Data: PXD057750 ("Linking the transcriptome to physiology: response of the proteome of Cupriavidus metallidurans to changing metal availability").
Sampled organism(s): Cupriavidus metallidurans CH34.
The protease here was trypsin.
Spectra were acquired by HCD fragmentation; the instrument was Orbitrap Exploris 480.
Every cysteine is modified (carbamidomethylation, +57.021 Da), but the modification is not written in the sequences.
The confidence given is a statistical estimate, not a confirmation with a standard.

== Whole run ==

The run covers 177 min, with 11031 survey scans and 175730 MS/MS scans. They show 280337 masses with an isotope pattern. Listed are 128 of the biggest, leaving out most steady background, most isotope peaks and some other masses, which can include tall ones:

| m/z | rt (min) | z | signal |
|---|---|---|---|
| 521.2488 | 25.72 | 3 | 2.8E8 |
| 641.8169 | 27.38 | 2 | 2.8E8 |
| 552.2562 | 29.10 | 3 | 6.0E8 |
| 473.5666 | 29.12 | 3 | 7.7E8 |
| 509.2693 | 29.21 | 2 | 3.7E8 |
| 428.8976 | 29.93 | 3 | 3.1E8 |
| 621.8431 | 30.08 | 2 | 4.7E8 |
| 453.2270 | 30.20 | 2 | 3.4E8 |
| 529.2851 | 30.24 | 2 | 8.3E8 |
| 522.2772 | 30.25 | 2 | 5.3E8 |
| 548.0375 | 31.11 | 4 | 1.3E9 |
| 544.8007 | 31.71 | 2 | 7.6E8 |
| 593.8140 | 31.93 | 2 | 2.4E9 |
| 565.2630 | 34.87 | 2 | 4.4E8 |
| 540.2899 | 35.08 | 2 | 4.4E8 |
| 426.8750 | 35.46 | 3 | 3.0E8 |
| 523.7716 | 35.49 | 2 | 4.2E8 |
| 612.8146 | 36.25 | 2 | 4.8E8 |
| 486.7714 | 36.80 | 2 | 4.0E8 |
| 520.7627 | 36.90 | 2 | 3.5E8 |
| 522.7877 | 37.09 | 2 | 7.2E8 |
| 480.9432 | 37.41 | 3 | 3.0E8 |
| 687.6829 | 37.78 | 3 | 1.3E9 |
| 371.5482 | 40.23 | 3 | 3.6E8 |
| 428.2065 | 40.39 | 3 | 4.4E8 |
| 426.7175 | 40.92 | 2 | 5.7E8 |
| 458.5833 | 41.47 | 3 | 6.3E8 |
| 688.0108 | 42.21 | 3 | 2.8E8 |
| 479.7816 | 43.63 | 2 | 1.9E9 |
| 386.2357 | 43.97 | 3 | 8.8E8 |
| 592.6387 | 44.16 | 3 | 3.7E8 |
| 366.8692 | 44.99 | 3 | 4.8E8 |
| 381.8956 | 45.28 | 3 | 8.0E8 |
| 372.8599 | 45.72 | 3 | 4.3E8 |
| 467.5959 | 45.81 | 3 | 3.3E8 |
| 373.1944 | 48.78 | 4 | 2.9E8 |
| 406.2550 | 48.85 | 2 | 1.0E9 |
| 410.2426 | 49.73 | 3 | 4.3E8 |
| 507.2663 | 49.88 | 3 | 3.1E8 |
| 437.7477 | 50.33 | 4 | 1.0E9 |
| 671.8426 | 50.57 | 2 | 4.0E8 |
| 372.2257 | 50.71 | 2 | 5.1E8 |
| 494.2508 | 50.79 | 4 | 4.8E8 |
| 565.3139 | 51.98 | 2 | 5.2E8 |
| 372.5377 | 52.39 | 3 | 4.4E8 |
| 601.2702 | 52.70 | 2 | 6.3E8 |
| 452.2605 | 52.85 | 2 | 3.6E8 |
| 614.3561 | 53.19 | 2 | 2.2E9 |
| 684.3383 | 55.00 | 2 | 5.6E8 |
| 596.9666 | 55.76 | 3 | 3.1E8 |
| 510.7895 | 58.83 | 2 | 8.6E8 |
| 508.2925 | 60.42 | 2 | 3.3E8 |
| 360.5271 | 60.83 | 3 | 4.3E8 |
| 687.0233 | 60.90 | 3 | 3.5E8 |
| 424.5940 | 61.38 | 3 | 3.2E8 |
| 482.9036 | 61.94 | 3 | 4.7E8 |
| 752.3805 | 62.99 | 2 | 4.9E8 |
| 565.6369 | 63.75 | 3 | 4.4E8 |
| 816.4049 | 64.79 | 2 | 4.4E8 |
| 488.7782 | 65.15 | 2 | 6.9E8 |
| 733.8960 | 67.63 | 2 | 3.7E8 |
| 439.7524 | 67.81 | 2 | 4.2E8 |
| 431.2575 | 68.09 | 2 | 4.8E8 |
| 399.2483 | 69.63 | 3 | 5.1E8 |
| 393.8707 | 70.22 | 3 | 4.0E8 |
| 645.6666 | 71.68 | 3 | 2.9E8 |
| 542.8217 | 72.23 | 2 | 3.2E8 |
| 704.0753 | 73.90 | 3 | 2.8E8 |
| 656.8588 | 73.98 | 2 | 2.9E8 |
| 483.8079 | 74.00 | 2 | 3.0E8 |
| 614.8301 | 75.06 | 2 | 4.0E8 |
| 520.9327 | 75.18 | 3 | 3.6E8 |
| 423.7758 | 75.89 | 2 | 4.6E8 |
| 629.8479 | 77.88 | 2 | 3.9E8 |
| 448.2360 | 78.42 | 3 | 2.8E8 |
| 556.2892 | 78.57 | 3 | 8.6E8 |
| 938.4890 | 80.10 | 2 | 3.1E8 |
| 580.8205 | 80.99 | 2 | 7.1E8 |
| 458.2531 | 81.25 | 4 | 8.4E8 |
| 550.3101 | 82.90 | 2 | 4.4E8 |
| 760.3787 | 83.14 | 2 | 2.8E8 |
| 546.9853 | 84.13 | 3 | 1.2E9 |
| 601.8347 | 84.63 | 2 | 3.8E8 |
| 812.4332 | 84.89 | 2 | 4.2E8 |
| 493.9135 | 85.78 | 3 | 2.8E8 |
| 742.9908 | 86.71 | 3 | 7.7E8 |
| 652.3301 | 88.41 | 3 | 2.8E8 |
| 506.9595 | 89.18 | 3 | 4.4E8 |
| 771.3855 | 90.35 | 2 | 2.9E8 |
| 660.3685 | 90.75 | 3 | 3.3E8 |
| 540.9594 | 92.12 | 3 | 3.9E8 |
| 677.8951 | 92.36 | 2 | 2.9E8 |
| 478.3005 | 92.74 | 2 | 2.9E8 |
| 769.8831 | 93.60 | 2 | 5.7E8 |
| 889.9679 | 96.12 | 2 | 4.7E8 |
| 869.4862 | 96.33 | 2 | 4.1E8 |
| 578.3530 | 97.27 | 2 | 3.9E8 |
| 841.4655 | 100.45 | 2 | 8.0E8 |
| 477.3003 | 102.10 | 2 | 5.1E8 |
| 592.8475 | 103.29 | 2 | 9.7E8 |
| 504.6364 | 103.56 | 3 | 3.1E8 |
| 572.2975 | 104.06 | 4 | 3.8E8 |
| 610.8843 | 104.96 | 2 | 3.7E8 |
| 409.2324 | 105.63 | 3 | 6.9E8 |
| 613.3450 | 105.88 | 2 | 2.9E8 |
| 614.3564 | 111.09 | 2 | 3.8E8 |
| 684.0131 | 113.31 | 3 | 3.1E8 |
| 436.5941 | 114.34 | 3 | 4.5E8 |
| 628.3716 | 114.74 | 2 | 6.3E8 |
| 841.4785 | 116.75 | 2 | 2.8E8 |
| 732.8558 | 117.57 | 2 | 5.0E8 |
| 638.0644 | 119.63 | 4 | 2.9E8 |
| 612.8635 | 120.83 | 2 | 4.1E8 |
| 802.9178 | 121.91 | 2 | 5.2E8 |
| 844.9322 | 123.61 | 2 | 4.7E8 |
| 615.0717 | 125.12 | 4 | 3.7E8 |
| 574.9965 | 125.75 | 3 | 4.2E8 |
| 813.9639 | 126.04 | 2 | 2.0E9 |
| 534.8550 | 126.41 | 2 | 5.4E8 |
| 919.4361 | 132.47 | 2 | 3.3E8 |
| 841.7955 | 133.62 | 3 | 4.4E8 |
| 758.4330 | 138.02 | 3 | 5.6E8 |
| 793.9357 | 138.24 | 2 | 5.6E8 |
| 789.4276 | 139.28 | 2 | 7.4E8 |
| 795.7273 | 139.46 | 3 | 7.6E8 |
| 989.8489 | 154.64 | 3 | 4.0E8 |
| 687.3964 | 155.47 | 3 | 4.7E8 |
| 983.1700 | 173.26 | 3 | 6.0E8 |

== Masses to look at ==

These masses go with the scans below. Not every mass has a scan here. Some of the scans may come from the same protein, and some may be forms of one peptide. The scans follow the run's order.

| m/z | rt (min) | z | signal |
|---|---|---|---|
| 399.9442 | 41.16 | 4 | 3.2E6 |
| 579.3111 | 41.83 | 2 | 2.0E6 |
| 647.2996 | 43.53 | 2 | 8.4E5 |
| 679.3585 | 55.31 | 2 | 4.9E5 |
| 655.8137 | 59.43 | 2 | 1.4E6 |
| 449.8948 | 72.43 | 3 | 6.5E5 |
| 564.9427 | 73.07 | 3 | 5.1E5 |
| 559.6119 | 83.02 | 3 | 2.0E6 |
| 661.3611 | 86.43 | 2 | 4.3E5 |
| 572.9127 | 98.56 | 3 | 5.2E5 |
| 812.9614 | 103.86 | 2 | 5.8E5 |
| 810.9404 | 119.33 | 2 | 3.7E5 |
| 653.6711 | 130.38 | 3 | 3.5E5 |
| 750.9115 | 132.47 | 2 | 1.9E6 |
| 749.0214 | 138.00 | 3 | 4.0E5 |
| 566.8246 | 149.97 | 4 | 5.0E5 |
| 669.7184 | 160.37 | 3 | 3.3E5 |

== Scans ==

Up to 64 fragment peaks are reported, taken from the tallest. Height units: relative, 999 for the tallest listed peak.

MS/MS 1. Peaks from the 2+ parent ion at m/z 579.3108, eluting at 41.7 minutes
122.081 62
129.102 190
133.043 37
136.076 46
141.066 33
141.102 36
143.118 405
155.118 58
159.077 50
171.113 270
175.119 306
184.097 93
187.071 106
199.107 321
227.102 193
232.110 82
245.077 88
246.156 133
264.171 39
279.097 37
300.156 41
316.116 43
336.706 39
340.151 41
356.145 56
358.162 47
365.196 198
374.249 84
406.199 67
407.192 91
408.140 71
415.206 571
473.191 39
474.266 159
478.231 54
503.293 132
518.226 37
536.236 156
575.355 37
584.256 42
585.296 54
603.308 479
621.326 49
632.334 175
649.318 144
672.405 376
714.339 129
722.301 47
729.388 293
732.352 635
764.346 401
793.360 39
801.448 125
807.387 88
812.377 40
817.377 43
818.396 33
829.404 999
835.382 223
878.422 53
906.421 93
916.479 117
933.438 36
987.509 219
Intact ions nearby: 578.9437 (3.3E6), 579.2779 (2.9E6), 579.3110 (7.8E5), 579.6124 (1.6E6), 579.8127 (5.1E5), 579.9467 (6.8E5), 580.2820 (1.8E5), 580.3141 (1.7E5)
Top hit: AVADEPSTVIR (prob. 0.99)
Ions assigned: a2 at 143.118 | b2 at 171.113 | y1 at 175.119 | y6^2+ at 336.706 | y5 at 575.355 | y6 at 672.405 | y7 at 801.448 | y8 at 916.479 | y9 at 987.509

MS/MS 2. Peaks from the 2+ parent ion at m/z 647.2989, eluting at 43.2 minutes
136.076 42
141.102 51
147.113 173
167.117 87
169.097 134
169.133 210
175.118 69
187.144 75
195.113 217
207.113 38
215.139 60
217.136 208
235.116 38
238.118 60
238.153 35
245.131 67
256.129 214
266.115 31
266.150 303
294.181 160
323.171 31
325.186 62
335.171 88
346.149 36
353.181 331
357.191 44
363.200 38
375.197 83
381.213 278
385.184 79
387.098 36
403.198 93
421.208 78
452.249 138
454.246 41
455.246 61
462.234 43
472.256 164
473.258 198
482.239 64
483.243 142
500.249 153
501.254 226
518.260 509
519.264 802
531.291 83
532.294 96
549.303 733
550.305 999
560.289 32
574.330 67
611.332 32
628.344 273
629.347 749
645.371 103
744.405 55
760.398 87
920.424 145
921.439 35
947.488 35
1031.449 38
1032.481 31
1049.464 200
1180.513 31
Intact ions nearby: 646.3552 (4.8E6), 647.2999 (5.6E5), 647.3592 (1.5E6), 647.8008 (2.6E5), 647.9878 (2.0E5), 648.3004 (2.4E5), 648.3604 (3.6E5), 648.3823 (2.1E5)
Top hit: LMECDAAQLSR (prob. 0.90)
Ions assigned: y1 at 175.118 | a2 at 217.136 | b2 at 245.131 | y5 at 574.330 | y6-17 at 628.344 | y6 at 645.371 | y7 at 760.398 | y8 at 920.424 | y9-18 at 1031.449 | y9 at 1049.464 | y10 at 1180.513

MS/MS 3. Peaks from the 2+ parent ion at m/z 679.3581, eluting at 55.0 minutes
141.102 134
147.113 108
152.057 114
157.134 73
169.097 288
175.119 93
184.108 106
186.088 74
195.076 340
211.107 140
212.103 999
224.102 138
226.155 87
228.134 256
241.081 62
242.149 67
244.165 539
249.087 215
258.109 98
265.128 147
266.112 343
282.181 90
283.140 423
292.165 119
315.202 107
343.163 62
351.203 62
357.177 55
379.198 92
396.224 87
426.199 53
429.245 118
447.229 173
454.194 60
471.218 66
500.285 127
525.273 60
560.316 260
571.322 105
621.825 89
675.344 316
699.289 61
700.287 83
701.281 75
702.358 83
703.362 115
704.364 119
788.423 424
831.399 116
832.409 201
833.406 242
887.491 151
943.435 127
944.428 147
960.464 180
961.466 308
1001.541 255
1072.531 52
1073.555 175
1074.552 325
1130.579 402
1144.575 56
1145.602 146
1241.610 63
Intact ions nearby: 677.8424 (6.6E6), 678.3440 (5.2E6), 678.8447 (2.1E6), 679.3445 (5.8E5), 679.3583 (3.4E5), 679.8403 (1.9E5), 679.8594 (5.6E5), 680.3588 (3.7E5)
Top hit: VQENVIDISQGR (prob. 0.99)
Ions assigned: y1 at 175.119 | b2-17 at 211.107 | b2 at 228.134 | int. ENV at 343.163 | b3 at 357.177 | y4 at 447.229 | b4-17 at 454.194 | b4 at 471.218 | y5 at 560.316 | y6 at 675.344 | y7 at 788.423 | y8 at 887.491 | y9 at 1001.541 | y10 at 1130.579 | y11-17 at 1241.610
Another precursor seems to contribute: NPALQEMAANAPK (2+, m/z 677.84): y1 at 147.113 | b2 at 212.103 | y2 at 244.165 | b3 at 283.140 | y3 at 315.202 | b4 at 396.224 | y4 at 429.245 | y5 at 500.285 | y6 at 571.322 | y7 at 702.358 | y8 at 831.399

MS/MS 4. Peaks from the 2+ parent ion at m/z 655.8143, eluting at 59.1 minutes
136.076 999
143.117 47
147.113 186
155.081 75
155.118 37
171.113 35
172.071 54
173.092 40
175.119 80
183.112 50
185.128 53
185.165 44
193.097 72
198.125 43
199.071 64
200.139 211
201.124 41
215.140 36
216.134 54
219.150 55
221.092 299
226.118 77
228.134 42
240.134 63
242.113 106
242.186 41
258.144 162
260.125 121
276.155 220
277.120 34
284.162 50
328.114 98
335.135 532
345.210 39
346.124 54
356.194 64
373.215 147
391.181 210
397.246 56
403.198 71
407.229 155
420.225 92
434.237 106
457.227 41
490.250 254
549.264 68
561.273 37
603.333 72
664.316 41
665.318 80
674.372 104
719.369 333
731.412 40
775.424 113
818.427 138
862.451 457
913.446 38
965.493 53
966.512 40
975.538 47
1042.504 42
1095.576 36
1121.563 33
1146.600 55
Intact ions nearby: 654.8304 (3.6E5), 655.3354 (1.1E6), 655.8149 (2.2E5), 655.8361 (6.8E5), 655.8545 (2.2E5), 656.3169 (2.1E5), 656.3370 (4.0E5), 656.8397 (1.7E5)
Top hit: ESEFVGLDSATR (prob. 0.90)
Ions assigned: y1 at 175.119 | b2-18 at 199.071 | b3-18 at 328.114 | b3 at 346.124 | y4 at 434.237 | y5 at 549.264 | y7 at 719.369 | y8 at 818.427

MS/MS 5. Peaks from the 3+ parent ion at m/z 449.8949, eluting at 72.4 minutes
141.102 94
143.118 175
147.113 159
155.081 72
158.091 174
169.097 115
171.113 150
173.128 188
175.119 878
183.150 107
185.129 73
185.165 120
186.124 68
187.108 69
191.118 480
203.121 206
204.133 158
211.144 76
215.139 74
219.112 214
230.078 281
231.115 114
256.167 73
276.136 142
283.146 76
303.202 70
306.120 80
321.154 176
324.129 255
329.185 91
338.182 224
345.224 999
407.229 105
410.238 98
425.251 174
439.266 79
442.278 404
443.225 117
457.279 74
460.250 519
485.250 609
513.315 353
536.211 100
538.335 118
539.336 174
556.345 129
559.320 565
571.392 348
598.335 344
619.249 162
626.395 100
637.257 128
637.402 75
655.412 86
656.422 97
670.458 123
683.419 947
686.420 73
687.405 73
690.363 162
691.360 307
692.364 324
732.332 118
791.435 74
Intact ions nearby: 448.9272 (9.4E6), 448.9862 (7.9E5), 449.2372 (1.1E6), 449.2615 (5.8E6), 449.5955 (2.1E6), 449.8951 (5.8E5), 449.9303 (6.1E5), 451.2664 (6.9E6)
Top hit: ADHPDTLLFYR (prob. 0.99)
Ions assigned: y1-17 at 158.091 | y1 at 175.119 | b3-18 at 306.120 | y2-17 at 321.154 | b3 at 324.129 | y2 at 338.182 | y3 at 485.250 | b5 at 536.211 | y4 at 598.335 | b6-18 at 619.249 | b6 at 637.257 | b7-18 at 732.332

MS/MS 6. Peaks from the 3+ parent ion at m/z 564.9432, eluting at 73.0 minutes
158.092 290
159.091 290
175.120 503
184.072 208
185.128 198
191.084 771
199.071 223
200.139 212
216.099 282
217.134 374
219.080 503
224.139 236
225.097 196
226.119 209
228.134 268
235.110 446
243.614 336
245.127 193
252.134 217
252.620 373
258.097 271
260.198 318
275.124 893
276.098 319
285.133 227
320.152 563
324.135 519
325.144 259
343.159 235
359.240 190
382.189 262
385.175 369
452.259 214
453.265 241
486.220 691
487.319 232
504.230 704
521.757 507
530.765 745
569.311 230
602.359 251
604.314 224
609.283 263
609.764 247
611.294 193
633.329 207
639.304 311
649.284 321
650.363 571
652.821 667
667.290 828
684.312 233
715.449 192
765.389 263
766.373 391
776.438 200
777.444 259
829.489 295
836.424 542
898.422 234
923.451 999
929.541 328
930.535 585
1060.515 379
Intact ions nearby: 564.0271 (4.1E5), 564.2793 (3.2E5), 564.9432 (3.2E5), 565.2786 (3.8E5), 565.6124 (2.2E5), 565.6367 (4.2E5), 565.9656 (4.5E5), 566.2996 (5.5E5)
Top hit: M(ox)AGIPFHSADQYLAR (prob. 0.99)
Ions assigned: y1-17 at 158.092 | y1 at 175.120 | a2 at 191.084 | b2 at 219.080 | b3 at 276.098 | y3 at 359.240 | int. PFH at 382.189 | y9-18^2+ at 521.757 | y9^2+ at 530.765 | b6-64 at 569.311 | y5-17 at 633.329 | y5 at 650.363 | y11^2+ at 652.821 | y6 at 765.389 | y7 at 836.424 | y8 at 923.451 | y9 at 1060.515

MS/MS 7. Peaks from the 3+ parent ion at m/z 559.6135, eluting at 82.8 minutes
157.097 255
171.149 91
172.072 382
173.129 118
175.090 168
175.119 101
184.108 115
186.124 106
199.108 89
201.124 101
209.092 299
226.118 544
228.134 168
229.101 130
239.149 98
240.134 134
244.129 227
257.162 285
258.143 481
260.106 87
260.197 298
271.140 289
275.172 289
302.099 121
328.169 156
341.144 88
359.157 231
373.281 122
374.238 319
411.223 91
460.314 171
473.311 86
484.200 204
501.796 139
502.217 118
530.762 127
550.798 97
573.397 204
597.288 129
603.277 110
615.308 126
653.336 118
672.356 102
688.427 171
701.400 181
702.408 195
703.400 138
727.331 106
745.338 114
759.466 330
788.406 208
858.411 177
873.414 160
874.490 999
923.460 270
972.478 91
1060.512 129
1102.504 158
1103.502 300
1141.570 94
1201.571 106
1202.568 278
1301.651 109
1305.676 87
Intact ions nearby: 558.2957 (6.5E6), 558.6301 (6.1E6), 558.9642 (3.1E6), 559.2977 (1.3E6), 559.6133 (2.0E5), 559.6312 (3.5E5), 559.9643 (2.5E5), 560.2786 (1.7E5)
Relative to scan 6, the neutral mass is about 15.99 Da lighter. Shared peaks include that scan's y1, y8, y9 and y9^2+. Moved by the same mass: that scan's b3 to 260.106.
Top hit: MAGIPFHSADQYLAR (prob. 0.90)
Ions assigned: a2 at 175.090 | y1 at 175.119 | b3 at 260.106 | y9^2+ at 530.762 | y8 at 923.460 | y9 at 1060.512

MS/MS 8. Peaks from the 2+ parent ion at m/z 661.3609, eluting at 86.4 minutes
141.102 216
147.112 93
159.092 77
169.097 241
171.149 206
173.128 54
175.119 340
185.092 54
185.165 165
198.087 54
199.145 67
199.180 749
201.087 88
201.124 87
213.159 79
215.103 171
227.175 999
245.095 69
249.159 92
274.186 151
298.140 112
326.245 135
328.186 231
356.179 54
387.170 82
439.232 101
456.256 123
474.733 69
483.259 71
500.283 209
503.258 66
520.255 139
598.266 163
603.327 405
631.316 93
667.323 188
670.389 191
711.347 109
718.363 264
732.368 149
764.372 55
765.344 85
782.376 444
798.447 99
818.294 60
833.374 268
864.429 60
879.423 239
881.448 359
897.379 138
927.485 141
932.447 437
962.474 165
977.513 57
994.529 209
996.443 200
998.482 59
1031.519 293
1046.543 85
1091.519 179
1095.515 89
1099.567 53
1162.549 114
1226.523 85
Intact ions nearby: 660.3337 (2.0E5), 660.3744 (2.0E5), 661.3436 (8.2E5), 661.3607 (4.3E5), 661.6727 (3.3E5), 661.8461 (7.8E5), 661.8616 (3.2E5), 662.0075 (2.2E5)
Top hit: VDILVNTSGFTR (prob. 0.99)
Ions assigned: y1 at 175.119 | b2 at 215.103 | b3 at 328.186 | y7-18 at 764.372 | y7-17 at 765.344 | y7 at 782.376 | y8-17 at 864.429 | y8 at 881.448 | y9-17 at 977.513 | y9 at 994.529 | b10 at 1046.543
Another precursor seems to contribute: M(ox)PAAPNIATTAEQGLPEVR (3+, m/z 661.34): b2 at 245.095 | y2 at 274.186 | b4 at 387.170 | y4 at 500.283 | b6 at 598.266 | y6 at 670.389 | b7 at 711.347 | y7 at 798.447 | y8 at 927.485 | y10 at 1099.567

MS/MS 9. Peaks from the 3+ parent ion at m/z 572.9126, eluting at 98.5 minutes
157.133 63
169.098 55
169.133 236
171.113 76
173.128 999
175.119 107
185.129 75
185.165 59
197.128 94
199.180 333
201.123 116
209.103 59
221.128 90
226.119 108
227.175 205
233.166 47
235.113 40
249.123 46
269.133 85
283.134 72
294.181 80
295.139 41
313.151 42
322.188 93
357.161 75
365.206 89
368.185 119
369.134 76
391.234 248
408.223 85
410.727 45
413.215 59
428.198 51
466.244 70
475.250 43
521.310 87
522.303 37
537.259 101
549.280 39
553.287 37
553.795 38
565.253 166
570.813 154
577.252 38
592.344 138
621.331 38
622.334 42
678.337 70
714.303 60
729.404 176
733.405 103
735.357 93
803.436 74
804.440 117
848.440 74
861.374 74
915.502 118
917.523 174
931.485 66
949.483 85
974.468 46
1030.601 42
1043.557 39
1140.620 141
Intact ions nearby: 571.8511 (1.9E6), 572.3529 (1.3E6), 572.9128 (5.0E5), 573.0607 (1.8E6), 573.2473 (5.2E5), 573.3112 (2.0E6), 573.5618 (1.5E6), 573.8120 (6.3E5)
Top hit: MGDFYELFHDDAEK (prob. 0.90)
Ions assigned: y5 at 577.252 | y6 at 714.303 | y7 at 861.374 | y8 at 974.468

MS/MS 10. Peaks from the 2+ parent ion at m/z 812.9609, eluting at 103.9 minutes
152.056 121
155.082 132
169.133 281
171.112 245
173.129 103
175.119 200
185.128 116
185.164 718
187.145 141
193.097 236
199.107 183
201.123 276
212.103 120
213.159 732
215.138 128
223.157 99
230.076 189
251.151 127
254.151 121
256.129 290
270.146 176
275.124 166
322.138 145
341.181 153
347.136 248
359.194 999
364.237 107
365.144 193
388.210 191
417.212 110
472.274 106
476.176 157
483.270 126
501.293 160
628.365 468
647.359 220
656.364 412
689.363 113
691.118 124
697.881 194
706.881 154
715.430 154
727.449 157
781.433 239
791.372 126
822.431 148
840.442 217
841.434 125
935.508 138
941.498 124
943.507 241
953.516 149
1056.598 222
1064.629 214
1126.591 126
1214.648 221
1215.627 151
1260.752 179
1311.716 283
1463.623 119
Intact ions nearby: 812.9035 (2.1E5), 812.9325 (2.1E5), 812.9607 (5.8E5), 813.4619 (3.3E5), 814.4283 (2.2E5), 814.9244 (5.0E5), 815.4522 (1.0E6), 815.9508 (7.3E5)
Top hit: IVTPGTLTDAALLPDK (prob. 0.99)
Ions assigned: a2 at 185.164 | b2 at 213.159 | int. TPG at 256.129 | y3-18 at 341.181 | y3 at 359.194 | y4 at 472.274 | y13-18^2+ at 647.359 | y13^2+ at 656.364 | y14-18^2+ at 697.881 | y14^2+ at 706.881 | y7 at 727.449 | y9 at 943.507 | y10 at 1056.598 | y12 at 1214.648 | y13 at 1311.716

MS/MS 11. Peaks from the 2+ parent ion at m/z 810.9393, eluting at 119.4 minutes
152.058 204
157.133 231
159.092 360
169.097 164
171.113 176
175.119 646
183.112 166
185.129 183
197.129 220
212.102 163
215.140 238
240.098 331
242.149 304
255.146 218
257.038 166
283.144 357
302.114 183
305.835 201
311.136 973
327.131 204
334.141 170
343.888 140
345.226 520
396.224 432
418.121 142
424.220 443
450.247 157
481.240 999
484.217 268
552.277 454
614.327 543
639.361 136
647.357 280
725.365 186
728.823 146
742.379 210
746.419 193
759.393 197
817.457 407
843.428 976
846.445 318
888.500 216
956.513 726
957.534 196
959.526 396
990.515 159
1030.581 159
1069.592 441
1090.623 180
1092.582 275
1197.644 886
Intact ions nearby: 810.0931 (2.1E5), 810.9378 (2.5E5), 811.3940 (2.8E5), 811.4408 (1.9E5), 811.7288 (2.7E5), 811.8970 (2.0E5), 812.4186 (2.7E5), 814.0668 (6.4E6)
Top hit: (pyro)-QQAIGALITQGPDGLR (prob. 0.99)
Ions assigned: int. AI-28 at 157.133 | int. IG at 171.113 | y1 at 175.119 | int. AI at 185.129 | int. IT-18 at 197.129 | a2 at 212.102 | int. IT at 215.140 | b2 at 240.098 | int. AIG at 242.149 | a3 at 283.144 | b3 at 311.136 | int. GPDG at 327.131 | y3 at 345.226 | a4 at 396.224 | b4 at 424.220 | b5 at 481.240 | b6 at 552.277 | y6 at 614.327 | b7-18 at 647.357 | y7-17 at 725.365 | y7 at 742.379 | y15-18^2+ at 746.419 | y8 at 843.428 | y9 at 956.513 | b10-17 at 990.515 | y10 at 1069.592 | y12 at 1197.644

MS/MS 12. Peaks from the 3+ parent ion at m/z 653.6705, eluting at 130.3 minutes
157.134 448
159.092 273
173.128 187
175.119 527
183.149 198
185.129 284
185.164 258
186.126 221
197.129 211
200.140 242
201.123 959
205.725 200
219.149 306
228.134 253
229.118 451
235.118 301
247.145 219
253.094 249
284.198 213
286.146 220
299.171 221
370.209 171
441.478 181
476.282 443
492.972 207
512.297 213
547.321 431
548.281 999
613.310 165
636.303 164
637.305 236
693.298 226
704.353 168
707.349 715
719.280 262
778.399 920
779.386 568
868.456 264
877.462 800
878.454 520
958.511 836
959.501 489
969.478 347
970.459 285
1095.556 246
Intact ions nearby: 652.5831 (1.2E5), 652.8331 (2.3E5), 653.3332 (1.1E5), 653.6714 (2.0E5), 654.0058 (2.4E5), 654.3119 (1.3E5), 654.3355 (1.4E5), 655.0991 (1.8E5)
Top hit: IGQAQDVADAIVACATSLR (prob. 0.99)
Ions assigned: y1 at 175.119 | int. AIV at 284.198 | b3 at 299.171 | b4 at 370.209 | y4 at 476.282 | y5 at 547.321 | y6 at 707.349 | y7 at 778.399 | y8 at 877.462 | b10 at 969.478

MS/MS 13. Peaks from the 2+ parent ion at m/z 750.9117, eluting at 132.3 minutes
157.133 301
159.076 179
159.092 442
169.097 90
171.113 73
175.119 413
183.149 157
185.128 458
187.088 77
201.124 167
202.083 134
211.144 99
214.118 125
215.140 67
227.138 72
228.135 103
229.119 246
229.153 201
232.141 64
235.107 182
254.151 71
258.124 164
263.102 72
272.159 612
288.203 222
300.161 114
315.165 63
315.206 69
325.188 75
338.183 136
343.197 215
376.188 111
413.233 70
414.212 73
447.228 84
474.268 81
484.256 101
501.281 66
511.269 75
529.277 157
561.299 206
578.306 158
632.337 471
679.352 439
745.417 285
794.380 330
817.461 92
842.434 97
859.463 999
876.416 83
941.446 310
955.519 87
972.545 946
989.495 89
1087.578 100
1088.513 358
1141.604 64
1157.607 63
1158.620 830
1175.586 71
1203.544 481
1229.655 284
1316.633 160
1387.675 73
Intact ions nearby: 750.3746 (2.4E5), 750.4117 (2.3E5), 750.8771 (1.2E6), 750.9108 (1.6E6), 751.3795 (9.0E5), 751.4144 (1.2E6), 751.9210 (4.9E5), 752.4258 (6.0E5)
Top hit: TGLAWLNLASGELR (prob. 0.99)
Ions assigned: b2 at 159.076 | Imm-W at 159.092 | int. GL at 171.113 | y1 at 175.119 | int. LN at 228.135 | b3-18 at 254.151 | int. AW at 258.124 | b3 at 272.159 | y2 at 288.203 | b4-18 at 325.188 | b4 at 343.197 | int. WLN at 414.212 | y4 at 474.268 | a5 at 501.281 | b5-18 at 511.269 | b5 at 529.277 | y5 at 561.299 | y6 at 632.337 | y7 at 745.417 | y8-17 at 842.434 | y8 at 859.463 | y9-17 at 955.519 | y9 at 972.545 | y10-17 at 1141.604 | y10 at 1158.620 | y11 at 1229.655
Another precursor seems to contribute: IAIDFFDTGFAAGR (2+, m/z 750.88): b2 at 185.128 | y2 at 232.141 | y6 at 578.306 | y7 at 679.352 | y8 at 794.380 | y9 at 941.446 | y10 at 1088.513 | y11 at 1203.544 | y12 at 1316.633

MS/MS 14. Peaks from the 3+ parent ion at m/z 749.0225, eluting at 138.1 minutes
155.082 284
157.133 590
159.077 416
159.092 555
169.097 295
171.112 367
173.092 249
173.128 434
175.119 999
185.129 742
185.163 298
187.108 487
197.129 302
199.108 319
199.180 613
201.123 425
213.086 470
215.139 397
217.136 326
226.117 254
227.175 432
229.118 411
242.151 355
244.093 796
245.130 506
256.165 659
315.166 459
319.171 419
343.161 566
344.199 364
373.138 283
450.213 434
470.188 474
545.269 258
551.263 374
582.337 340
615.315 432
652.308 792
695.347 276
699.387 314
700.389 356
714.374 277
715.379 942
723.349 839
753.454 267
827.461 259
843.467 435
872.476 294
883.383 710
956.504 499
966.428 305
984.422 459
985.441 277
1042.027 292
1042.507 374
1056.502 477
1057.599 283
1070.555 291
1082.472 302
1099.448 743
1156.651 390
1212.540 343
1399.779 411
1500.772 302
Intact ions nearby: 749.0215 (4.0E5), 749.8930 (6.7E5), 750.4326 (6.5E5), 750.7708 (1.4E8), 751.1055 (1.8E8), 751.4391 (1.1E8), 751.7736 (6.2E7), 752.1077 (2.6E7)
Top hit: GTESPTLFSLLDTCATTMGSR (prob. 0.99)
Ions assigned: b2 at 159.077 | y1 at 175.119 | y3 at 319.171 | y4 at 450.213 | y5 at 551.263 | y6 at 652.308 | y7 at 723.349 | y8 at 883.383 | y9-18 at 966.428 | y9 at 984.422 | y10 at 1099.448 | y11 at 1212.540

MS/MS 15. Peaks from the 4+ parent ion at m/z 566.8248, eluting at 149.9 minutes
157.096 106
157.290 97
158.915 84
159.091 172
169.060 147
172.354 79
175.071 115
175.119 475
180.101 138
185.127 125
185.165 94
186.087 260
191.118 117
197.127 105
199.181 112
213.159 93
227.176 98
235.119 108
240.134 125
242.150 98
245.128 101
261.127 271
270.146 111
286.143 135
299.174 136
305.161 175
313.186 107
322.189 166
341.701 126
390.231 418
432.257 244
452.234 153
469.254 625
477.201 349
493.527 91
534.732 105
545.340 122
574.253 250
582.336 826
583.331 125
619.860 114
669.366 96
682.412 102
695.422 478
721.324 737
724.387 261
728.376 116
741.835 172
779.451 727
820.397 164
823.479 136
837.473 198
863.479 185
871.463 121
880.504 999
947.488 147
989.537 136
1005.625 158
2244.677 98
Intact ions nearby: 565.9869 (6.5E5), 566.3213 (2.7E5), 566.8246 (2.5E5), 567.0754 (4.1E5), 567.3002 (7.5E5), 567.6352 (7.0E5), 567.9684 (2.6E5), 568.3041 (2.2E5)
Top hit: EKQLYDGLLQALLPHIGSLR (prob. 0.90)
Ions assigned: y1 at 175.119 | b2-18 at 240.134 | int. LQA at 313.186 | y6^2+ at 341.701 | y7^2+ at 390.231 | y4 at 432.257 | y5 at 545.340 | y6 at 682.412 | y7 at 779.451 | b8 at 947.488 | y9 at 1005.625
Another precursor seems to contribute: IM(ox)TDPFVGQLIFFR (3+, m/z 567.30): b2 at 261.127 | y2 at 322.189 | y3 at 469.254 | b4 at 477.201 | b5 at 574.253 | y5 at 695.422 | b6 at 721.324 | b7 at 820.397 | y6 at 823.479 | y7 at 880.504

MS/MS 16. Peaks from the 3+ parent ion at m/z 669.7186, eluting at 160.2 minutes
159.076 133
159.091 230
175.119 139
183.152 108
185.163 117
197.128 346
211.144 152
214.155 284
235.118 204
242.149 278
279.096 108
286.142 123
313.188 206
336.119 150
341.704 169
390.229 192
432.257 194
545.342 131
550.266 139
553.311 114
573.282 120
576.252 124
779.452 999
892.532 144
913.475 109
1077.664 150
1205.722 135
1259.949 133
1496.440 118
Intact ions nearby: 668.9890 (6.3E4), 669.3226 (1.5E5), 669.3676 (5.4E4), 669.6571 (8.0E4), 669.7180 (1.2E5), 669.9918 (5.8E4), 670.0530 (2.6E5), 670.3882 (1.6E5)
Against scan 15, the neutral mass is about 257.14 Da lighter. The peaks in common include that scan's y1, y4, y5, y6^2+, y7 and y7^2+.
Top hit: QLYDGLLQALLPHIGSLR (prob. 0.90)
Ions assigned: y1 at 175.119 | int. LP at 211.144 | a2 at 214.155 | int. PH at 235.118 | b2 at 242.149 | int. YD at 279.096 | int. DGL at 286.142 | int. LQA at 313.188 | int. YDG at 336.119 | y6^2+ at 341.704 | y7^2+ at 390.229 | y4 at 432.257 | y5 at 545.342 | y7 at 779.452 | y8 at 892.532 | b8-18 at 913.475

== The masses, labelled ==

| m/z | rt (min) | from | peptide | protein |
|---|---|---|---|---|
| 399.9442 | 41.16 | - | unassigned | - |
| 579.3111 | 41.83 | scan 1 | AVADEPSTVIR | mutS |
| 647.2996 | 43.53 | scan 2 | LMECDAAQLSR | mutS |
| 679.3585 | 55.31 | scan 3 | VQENVIDISQGR | mutS |
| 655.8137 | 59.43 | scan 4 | ESEFVGLDSATR | mutS |
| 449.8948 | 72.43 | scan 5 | ADHPDTLLFYR | mutS |
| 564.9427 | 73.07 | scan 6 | M(ox)AGIPFHSADQYLAR | mutS |
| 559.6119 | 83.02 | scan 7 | MAGIPFHSADQYLAR | mutS |
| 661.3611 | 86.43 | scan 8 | VDILVNTSGFTR | NAD-dependent epimerase/dehydratase:Short-chain dehydrogenase/reductase SDR (Q1LM36) |
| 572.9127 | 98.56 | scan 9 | MGDFYELFHDDAEK | mutS |
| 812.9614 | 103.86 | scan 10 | IVTPGTLTDAALLPDK | mutS |
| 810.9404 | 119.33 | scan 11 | (pyro)-QQAIGALITQGPDGLR | mutS |
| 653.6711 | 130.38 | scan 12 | IGQAQDVADAIVACATSLR | NAD-dependent epimerase/dehydratase:Short-chain dehydrogenase/reductase SDR (Q1LM36) |
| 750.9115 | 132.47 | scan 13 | TGLAWLNLASGELR | mutS |
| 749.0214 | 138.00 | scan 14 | GTESPTLFSLLDTCATTMGSR | mutS |
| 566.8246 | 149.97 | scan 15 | EKQLYDGLLQALLPHIGSLR | mutS |
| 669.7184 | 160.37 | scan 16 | QLYDGLLQALLPHIGSLR | mutS |

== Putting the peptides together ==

- Scans 1, 2, 3, 4, 5, 6, 7, 9, 10, 11, 13, 14, 15 and 16: 13 peptides of DNA mismatch repair protein MutS (mutS, Q1LPG5). These scans cover residues 58-82, 104-118, 149-164, 184-208, 300-311, 322-342, 362-377, 449-459, 563-582 and 612-623 of its 916 residues.
- Scans 8 and 12: 2 peptides of NAD-dependent epimerase/dehydratase:Short-chain dehydrogenase/reductase SDR (Rmet_1911, Q1LM36). These scans cover residues 84-95 and 215-233 of its 249 residues.